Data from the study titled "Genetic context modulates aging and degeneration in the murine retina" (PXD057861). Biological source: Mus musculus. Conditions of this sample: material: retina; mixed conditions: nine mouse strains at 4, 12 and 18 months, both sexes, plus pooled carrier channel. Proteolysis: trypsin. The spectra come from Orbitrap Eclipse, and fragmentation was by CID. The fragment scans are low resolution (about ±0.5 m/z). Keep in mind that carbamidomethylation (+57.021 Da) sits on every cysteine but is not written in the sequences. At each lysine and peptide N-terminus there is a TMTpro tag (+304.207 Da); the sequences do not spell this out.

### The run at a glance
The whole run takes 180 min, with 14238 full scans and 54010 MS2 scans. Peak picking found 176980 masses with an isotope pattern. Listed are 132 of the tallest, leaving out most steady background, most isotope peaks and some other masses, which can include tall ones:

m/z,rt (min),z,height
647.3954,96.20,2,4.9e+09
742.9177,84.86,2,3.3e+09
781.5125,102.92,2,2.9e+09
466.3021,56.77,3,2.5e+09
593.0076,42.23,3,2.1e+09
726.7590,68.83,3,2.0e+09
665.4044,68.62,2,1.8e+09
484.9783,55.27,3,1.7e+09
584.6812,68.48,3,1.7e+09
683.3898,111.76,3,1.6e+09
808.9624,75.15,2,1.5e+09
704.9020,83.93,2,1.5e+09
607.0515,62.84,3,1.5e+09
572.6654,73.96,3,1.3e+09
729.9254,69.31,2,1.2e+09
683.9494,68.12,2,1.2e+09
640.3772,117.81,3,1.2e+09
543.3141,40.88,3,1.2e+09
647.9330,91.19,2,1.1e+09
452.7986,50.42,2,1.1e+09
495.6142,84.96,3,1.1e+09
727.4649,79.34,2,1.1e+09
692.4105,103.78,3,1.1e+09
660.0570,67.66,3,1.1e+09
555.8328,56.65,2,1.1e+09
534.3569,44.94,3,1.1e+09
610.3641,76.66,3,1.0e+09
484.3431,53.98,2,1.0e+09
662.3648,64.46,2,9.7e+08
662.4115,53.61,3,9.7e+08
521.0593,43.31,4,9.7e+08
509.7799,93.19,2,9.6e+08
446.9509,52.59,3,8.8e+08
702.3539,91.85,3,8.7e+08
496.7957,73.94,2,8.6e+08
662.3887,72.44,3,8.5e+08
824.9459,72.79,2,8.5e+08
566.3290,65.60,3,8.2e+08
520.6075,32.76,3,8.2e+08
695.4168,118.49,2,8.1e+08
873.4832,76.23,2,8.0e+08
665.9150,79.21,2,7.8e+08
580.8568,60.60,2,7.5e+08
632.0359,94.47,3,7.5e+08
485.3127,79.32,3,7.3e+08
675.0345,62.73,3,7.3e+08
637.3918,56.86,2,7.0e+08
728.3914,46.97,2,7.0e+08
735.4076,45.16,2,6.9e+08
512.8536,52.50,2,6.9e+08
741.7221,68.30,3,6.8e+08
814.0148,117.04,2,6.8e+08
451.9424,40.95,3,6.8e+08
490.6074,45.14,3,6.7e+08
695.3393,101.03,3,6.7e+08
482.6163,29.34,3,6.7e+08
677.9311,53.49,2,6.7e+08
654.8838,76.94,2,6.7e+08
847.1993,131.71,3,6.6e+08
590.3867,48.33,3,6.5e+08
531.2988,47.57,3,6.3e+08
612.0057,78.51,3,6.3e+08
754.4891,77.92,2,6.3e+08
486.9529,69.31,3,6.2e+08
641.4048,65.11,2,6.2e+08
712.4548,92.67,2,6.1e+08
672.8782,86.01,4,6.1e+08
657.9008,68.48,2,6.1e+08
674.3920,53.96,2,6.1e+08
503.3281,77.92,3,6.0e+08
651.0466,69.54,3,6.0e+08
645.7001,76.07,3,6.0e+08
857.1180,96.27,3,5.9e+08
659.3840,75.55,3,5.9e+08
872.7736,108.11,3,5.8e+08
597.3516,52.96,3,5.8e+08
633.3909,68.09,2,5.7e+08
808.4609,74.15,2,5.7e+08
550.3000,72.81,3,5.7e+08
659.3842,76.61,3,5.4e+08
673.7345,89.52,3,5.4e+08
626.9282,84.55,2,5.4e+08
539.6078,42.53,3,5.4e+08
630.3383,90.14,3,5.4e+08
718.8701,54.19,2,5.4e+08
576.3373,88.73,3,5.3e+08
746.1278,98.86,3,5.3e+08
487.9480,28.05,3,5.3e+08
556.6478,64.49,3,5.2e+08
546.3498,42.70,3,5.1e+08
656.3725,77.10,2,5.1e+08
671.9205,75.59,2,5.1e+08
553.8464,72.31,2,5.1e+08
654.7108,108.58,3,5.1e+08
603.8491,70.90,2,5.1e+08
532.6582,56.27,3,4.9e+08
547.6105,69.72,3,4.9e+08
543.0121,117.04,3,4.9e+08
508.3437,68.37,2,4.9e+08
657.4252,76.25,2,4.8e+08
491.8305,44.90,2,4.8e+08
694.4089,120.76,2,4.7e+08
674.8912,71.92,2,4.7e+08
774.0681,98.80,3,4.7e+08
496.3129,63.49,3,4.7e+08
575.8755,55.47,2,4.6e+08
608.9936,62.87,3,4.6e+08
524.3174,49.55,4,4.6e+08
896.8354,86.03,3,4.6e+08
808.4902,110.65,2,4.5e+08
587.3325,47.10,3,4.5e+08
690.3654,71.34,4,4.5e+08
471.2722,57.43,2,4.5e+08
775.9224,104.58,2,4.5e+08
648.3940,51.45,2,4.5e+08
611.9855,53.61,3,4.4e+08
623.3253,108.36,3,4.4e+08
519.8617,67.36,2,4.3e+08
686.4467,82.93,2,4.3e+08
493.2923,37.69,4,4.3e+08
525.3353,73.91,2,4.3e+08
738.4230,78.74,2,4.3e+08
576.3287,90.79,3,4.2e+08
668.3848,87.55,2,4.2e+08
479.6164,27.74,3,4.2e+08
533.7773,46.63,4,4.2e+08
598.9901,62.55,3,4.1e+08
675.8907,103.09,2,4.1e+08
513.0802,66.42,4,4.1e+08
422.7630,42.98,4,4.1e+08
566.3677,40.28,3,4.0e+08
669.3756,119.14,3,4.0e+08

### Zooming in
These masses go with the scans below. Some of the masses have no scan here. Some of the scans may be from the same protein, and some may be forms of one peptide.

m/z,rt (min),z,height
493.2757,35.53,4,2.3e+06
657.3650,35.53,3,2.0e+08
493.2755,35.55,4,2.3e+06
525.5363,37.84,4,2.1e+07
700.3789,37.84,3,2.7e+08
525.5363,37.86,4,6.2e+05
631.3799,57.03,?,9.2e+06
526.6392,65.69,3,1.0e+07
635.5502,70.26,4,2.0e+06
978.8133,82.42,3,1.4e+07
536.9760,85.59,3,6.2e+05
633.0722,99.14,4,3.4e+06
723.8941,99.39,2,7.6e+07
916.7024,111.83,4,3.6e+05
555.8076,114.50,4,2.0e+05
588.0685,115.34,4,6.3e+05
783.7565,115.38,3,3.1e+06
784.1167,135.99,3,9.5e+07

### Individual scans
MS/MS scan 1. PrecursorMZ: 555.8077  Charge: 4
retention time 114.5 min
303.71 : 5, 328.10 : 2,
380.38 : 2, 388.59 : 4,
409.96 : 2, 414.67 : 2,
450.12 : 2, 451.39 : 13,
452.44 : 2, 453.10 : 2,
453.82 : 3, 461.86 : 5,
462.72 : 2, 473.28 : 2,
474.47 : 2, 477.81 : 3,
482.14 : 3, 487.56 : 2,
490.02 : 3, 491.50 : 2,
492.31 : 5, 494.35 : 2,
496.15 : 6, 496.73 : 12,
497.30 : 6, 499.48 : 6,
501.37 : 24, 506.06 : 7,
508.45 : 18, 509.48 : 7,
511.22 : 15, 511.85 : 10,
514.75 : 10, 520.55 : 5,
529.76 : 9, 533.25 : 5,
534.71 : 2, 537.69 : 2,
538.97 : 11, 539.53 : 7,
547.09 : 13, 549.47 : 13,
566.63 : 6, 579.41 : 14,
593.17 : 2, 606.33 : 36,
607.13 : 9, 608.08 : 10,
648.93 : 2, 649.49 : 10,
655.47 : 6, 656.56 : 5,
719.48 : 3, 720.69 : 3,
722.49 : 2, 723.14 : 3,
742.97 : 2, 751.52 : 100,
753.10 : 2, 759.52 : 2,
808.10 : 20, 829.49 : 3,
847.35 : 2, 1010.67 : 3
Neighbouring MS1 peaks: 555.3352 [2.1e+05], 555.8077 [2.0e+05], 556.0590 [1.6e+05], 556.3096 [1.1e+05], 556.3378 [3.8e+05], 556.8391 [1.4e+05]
Fragment matches: 492.31 -> y4 | 549.47 -> y5 | 606.33 -> y6 | 719.48 -> y7 | 649.49 -> b9(2+) | 723.14 -> b10(2+) | 751.52 -> b11(2+) | 808.10 -> b12(2+) | 607.13 -> y6 isotope
ID: LFSPLHALNFGIGGDTTR
Reliability: 80%
Competing matches: none close

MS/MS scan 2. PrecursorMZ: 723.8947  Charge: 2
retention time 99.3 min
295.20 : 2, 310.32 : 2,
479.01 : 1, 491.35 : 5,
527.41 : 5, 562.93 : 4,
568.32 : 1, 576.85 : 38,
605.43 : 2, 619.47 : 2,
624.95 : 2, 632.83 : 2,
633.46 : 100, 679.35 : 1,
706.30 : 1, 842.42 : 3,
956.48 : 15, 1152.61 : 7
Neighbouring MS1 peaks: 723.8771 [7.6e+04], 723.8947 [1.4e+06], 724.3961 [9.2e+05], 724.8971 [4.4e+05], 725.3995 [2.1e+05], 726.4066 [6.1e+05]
Fragment matches: 295.20 -> y2 | 491.35 -> y4 | 679.35 -> b4 | 842.42 -> b5 | 956.48 -> b6 | 1152.61 -> b8
ID: SSSIYNPVIY
Reliability: 90%
Competing matches: none close

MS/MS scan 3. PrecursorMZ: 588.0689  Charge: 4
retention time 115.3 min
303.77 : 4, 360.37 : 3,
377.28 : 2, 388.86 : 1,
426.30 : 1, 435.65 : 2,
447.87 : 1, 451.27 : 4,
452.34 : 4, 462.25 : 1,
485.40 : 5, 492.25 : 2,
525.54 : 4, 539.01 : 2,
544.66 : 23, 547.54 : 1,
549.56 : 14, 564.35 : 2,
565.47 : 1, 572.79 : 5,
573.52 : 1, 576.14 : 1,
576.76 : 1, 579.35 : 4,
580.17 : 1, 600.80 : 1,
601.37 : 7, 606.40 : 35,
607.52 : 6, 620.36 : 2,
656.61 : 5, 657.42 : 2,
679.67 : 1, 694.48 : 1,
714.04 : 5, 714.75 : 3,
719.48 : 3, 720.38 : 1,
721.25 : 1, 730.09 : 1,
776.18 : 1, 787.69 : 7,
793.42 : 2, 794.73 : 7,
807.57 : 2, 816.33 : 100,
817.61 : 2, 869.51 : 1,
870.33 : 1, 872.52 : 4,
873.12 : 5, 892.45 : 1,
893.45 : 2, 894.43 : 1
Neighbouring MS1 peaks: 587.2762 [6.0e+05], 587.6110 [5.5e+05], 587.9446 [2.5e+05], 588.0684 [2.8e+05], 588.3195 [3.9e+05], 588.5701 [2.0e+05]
Fragment matches: 549.56 -> y5 | 606.40 -> y6 | 303.77 -> y6(2+) | 719.48 -> y7 | 714.04 -> b10(2+) | 787.69 -> b11(2+) | 816.33 -> b12(2+) | 872.52 -> b13(2+) | 607.52 -> y6 isotope | 720.38 -> y7 isotope
ID: ELFSPLHALNFGIGGDTTR
Reliability: 99%
Competing matches: none close

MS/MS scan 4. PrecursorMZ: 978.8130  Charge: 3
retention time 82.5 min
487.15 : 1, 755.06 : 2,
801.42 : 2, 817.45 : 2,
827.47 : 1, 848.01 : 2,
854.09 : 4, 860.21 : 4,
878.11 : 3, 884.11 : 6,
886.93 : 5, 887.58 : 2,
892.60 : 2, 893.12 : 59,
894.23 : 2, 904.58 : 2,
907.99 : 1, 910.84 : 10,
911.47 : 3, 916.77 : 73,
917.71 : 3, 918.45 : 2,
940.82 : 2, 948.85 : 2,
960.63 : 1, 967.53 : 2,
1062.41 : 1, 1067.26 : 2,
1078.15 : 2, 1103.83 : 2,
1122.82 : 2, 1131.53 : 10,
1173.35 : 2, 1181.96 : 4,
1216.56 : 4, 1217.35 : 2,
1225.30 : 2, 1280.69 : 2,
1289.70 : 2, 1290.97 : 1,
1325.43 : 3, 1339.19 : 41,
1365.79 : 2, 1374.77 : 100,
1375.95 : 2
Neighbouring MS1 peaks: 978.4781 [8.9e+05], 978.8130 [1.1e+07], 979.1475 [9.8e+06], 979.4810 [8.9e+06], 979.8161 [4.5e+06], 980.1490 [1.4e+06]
Fragment matches: 1131.53 -> b16(2+) | 1181.96 -> b17(2+) | 1339.19 -> b20(2+) | 1374.77 -> b21(2+) | 1216.56 -> b18-H2O(2+) | 1365.79 -> b21-H2O(2+) | 916.77 -> y15(2+) or b6
ID: NPLGDDDASATAS(ph)KTETSQVAPA
Reliability: 35%
Competing matches: NPLGDDDAS(ph)ATASKTETSQVAPA (25%); NPLGDDDASAT(ph)ASKTETSQVAPA (15%)

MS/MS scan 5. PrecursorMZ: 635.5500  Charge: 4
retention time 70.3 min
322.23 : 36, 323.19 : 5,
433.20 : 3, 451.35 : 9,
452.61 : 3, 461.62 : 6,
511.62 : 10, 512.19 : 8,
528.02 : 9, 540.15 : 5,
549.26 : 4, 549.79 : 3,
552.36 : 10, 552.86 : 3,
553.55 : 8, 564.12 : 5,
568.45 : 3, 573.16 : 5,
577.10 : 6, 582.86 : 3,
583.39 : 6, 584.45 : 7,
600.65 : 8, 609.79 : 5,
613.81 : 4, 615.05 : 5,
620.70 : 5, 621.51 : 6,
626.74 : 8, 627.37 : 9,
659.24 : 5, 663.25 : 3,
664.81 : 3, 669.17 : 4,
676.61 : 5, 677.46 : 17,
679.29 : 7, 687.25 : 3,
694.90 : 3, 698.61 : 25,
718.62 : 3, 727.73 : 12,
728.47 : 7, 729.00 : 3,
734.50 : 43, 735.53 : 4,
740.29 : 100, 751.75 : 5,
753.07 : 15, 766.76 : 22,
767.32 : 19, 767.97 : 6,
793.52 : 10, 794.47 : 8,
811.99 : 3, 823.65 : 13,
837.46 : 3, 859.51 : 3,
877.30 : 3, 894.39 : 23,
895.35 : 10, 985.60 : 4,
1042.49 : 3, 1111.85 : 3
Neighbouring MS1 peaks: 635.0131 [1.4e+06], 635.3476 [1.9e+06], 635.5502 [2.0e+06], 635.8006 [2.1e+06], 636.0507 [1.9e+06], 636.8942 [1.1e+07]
Fragment matches: 322.23 -> y2 | 679.29 -> y5 | 793.52 -> y6 | 894.39 -> y7 | 811.99 -> y13(2+) | 528.02 -> b5(2+) | 698.61 -> b8(2+) | 766.76 -> b9(2+) | 511.62 -> b9(3+) | 823.65 -> b10(2+) | 740.29 -> b15(3+) | 895.35 -> y7 isotope
ID: YCCEHLLDHITNNQDFR
Reliability: 99%
Competing matches: none close

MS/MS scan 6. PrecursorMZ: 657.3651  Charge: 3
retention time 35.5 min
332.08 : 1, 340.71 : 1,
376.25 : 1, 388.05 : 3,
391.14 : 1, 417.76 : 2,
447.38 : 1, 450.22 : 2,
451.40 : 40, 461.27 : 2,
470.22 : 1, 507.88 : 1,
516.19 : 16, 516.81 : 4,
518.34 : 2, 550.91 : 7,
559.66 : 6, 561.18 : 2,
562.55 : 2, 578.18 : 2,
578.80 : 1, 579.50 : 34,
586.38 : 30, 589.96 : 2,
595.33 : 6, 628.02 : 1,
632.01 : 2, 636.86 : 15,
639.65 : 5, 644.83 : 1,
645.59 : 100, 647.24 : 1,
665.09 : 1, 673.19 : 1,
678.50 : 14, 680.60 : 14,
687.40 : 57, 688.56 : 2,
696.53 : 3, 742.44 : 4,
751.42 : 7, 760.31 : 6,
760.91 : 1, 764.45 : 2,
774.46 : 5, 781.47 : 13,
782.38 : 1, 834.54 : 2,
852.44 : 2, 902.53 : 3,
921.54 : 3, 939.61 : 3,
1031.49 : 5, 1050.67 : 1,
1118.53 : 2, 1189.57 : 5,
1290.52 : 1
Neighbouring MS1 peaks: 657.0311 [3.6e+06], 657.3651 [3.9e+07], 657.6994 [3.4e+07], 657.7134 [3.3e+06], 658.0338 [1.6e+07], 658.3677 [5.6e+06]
Fragment matches: 451.40 -> y1 | 579.50 -> y2 | 680.60 -> y3 | 781.47 -> y4 | 852.44 -> y5 | 939.61 -> y6 | 518.34 -> b3 | 774.46 -> b5 | 902.53 -> b6 | 1031.49 -> b7 | 516.19 -> b7(2+) | 1118.53 -> b8 | 1189.57 -> b9 | 595.33 -> b9(2+) | 645.59 -> b10(2+) | 696.53 -> b11(2+) | 760.31 -> b12(2+) | 834.54 -> y5-H2O | 921.54 -> y6-H2O | 461.27 -> y6-H2O(2+) | 550.91 -> b8-H2O(2+) | 586.38 -> b9-H2O(2+) | 636.86 -> b10-H2O(2+) | 687.40 -> b11-H2O(2+) | 751.42 -> b12-H2O(2+) | 782.38 -> y4 isotope
ID: AAAQQQESATTQK
Reliability: 99%
Competing matches: none close

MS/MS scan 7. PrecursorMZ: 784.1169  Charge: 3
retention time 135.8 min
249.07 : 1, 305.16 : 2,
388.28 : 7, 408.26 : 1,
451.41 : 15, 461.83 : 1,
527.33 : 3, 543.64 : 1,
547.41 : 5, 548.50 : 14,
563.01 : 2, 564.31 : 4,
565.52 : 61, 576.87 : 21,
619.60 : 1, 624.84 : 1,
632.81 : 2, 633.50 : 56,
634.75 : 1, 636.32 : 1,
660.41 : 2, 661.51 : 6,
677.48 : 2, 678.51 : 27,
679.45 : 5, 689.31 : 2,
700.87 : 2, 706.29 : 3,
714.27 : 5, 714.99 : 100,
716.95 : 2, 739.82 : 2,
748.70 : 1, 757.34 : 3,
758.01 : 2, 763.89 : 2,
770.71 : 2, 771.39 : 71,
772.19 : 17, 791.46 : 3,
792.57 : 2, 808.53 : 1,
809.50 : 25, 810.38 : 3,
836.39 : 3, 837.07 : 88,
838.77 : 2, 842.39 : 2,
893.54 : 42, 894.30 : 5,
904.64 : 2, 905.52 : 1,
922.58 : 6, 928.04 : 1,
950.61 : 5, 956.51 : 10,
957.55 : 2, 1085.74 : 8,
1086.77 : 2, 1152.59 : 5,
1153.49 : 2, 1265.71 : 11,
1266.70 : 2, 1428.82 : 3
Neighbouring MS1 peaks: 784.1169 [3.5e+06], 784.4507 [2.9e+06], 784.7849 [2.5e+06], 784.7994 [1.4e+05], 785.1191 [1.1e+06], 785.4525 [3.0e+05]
Against scan 2, this peptide measures about 903.55 Da heavier. Recurring here: scan 2's b4, b5, b6 and b8.
Fragment matches: 451.41 -> y1 | 565.52 -> y2 | 678.51 -> y3 | 809.50 -> y4 | 922.58 -> y5 | 1085.74 -> y6 | 679.45 -> b4 | 842.39 -> b5 | 956.51 -> b6 | 527.33 -> b7(2+) | 1152.59 -> b8 | 576.87 -> b8(2+) | 1265.71 -> b9 | 633.50 -> b9(2+) | 1428.82 -> b10 | 714.99 -> b10(2+) | 771.39 -> b11(2+) | 950.61 -> b14(2+) | 547.41 -> y2-H2O | 791.46 -> y4-H2O | 548.50 -> y2-NH3 or b3-H2O | 810.38 -> y4 isotope | 957.55 -> b6 isotope | 1086.77 -> y6 isotope | 1153.49 -> b8 isotope | 1266.70 -> b9 isotope
ID: SSSIYNPVIYIMLNK
Reliability: 99%
Competing matches: none close

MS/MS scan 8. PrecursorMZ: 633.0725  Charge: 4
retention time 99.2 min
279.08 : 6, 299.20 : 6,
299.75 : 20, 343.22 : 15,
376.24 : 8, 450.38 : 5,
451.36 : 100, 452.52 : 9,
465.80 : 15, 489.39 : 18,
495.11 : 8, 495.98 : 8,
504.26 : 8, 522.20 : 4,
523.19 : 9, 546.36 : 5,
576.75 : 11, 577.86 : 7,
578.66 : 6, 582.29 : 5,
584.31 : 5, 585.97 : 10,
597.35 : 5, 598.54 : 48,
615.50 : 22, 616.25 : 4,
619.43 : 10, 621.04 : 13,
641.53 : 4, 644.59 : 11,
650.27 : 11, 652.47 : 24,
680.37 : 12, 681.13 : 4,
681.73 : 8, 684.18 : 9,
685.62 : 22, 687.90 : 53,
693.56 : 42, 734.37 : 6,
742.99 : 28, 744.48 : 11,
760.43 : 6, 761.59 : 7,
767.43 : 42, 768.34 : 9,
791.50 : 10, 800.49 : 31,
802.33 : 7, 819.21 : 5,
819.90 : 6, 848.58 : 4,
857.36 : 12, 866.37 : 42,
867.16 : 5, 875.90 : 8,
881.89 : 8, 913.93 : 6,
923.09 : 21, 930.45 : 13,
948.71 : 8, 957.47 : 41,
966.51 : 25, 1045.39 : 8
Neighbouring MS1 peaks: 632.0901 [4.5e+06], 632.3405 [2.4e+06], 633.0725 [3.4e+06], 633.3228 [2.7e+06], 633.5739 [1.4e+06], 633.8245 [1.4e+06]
Fragment matches: 451.36 -> y1 | 598.54 -> y2 | 299.75 -> y2(2+) | 685.62 -> y3 | 343.22 -> y3(2+) | 585.97 -> y7(2+) | 650.27 -> y8(2+) | 742.99 -> y10(2+) | 800.49 -> y11(2+) | 881.89 -> y12(2+) | 376.24 -> b1 | 489.39 -> b2 | 652.47 -> b3 | 767.43 -> b4 | 680.37 -> b9(2+) | 744.48 -> b10(2+) | 866.37 -> b12(2+) | 923.09 -> b13(2+) | 966.51 -> b14(2+) | 641.53 -> y8-H2O(2+) | 791.50 -> y11-H2O(2+) | 913.93 -> b13-H2O(2+) | 957.47 -> b14-H2O(2+) | 930.45 -> b5 or y13-H2O(2+) | 452.52 -> y1 isotope | 768.34 -> b4 isotope
ID: ALYDYDGQEQDELSFK
Reliability: 99%
Competing matches: none close

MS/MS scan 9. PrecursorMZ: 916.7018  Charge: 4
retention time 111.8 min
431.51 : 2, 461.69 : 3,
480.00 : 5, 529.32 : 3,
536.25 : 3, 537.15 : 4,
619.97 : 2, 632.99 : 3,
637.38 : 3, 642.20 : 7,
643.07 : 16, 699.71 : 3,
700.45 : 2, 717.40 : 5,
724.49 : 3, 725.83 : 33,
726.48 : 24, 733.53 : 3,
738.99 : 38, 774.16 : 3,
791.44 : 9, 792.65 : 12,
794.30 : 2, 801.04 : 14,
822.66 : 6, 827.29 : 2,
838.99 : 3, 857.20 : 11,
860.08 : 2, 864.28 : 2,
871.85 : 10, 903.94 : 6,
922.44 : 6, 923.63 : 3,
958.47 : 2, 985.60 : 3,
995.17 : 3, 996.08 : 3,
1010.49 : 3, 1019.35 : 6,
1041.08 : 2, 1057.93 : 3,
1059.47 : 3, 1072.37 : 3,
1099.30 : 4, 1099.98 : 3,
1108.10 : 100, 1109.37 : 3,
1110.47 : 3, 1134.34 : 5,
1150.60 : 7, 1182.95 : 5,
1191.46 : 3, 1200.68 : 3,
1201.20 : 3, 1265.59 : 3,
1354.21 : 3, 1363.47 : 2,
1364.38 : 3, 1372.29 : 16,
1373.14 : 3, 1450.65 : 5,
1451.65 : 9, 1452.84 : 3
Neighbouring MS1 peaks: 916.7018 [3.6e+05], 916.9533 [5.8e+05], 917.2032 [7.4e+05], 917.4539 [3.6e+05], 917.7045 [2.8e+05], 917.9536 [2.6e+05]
Fragment matches: 724.49 -> y4 | 792.65 -> y11(2+) | 857.20 -> y12(2+) | 995.17 -> y14(2+) | 738.99 -> y16(3+) | 1200.68 -> y17(2+) | 801.04 -> y17(3+) | 637.38 -> b4 | 791.44 -> b6 | 922.44 -> b7 | 1150.60 -> b9 | 1450.65 -> b11 | 725.83 -> b11(2+) | 1041.08 -> b16(2+) | 923.63 -> b7 isotope
ID: STSGPGMPMNWPQFEEWNPDLPHTTAK
Reliability: 99%
Competing matches: none close

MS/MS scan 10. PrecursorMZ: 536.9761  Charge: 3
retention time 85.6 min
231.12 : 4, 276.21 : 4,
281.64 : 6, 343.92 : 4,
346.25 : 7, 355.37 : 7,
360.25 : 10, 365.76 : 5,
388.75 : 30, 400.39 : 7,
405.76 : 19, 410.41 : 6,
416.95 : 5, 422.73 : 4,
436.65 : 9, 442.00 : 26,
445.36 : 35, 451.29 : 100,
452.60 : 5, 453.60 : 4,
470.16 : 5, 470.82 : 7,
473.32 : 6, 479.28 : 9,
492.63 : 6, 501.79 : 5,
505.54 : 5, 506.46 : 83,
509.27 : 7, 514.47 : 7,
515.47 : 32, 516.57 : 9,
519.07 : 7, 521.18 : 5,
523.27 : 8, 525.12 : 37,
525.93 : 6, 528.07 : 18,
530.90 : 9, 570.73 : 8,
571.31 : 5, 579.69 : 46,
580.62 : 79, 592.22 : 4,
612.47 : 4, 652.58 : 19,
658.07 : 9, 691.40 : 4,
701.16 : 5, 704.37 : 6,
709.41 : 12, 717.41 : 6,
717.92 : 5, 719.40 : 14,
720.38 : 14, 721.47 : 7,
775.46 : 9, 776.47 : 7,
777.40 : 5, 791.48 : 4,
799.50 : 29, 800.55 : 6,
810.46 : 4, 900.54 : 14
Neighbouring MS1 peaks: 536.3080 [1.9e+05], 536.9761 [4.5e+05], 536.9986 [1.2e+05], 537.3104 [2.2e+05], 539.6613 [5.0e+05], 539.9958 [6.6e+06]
Fragment matches: 451.29 -> y1 | 709.41 -> y3 | 810.46 -> y4 | 405.76 -> y4(2+) | 479.28 -> y5(2+) | 799.50 -> b4 | 900.54 -> b5 | 515.47 -> b6(2+) | 579.69 -> b7(2+) | 691.40 -> y3-H2O | 442.00 -> b5-H2O(2+) | 506.46 -> b6-H2O(2+) | 800.55 -> b4 isotope
ID: YLAFTEEK
Reliability: 99%
Competing matches: none close

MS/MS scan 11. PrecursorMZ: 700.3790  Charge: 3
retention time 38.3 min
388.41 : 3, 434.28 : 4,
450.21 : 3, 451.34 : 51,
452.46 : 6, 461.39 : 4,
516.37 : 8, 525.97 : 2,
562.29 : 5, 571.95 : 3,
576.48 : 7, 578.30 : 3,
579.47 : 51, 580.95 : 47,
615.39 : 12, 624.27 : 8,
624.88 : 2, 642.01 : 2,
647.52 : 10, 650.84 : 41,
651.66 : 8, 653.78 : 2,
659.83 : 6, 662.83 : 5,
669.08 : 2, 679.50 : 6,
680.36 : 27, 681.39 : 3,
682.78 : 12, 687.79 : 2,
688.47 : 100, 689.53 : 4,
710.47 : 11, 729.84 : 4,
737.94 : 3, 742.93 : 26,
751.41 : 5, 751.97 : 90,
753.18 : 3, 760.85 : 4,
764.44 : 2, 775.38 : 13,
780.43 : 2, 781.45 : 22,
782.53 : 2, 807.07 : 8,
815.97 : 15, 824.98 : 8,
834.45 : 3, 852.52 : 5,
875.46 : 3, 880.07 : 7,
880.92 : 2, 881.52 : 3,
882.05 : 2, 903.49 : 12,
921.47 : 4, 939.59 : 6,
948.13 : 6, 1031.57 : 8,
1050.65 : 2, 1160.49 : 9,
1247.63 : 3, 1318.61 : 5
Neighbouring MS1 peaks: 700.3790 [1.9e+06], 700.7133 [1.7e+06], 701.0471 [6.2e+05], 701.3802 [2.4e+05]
Relative to scan 6, this peptide measures about 129.04 Da heavier. The peaks in common include that scan's y1, y2, y3, y4, y5 and y6. Moved by the same mass, divided by the ion's charge: that scan's b3 to 647.52 (b4 here), b5 to 903.49 (b6 here), b6 to 1031.57 (b7 here), b7 to 1160.49 (b8 here), b7(2+) to 580.95 (b8(2+) here).
Fragment matches: 451.34 -> y1 | 579.47 -> y2 | 680.36 -> y3 | 781.45 -> y4 | 852.52 -> y5 | 939.59 -> y6 | 662.83 -> y9(2+) | 576.48 -> b3 | 647.52 -> b4 | 775.38 -> b5 | 903.49 -> b6 | 1031.57 -> b7 | 516.37 -> b7(2+) | 1160.49 -> b8 | 580.95 -> b8(2+) | 1247.63 -> b9 | 624.27 -> b9(2+) | 1318.61 -> b10 | 659.83 -> b10(2+) | 710.47 -> b11(2+) | 760.85 -> b12(2+) | 764.44 -> y4-NH3 | 834.45 -> y5-H2O | 921.47 -> y6-H2O | 615.39 -> b9-H2O(2+) | 650.84 -> b10-H2O(2+) | 751.97 -> b12-H2O(2+) | 815.97 -> b13-H2O(2+) | 452.46 -> y1 isotope | 681.39 -> y3 isotope | 782.53 -> y4 isotope
ID: EAAAQQQESATTQK
Reliability: 99%
Competing matches: none close

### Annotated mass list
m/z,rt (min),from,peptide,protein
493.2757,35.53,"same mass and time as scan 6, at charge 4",AAAQQQESATTQK,Rho
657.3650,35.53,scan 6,AAAQQQESATTQK,Rho
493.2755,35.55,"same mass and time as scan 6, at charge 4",AAAQQQESATTQK,Rho
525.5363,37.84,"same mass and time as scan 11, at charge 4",EAAAQQQESATTQK,Rho
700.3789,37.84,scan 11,EAAAQQQESATTQK,Rho
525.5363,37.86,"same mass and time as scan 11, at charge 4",EAAAQQQESATTQK,Rho
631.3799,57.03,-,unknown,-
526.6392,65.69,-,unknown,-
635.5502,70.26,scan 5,YCCEHLLDHITNNQDFR,Ppm1a
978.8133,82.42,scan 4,NPLGDDDASATAS(ph)KTETSQVAPA (only a guess),"Rho, if the peptide is right"
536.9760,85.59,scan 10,YLAFTEEK,Arid1a
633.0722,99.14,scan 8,ALYDYDGQEQDELSFK,Pacsin1
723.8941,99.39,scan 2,SSSIYNPVIY,Rho
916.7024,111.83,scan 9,STSGPGMPMNWPQFEEWNPDLPHTTAK,Pacsin1
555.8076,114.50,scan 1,LFSPLHALNFGIGGDTTR (uncertain),"Pafah1b2, if the peptide is right"
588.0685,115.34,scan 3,ELFSPLHALNFGIGGDTTR,Pafah1b2
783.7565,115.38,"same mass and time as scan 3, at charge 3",ELFSPLHALNFGIGGDTTR,Pafah1b2
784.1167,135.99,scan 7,SSSIYNPVIYIMLNK,Rho

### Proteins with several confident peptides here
- Scans 2, 6, 7 and 11: 4 peptides of Rhodopsin (Rho, P15409). These scans cover residues 232-245 and 297-311 of its 348 residues. Scan 4 may belong here too.
- Scans 8 and 9: 2 peptides of Protein kinase C and casein kinase substrate in neurons protein 1 (Pacsin1, Q61644). These scans cover residues 286-312 and 389-404 of its 441 residues.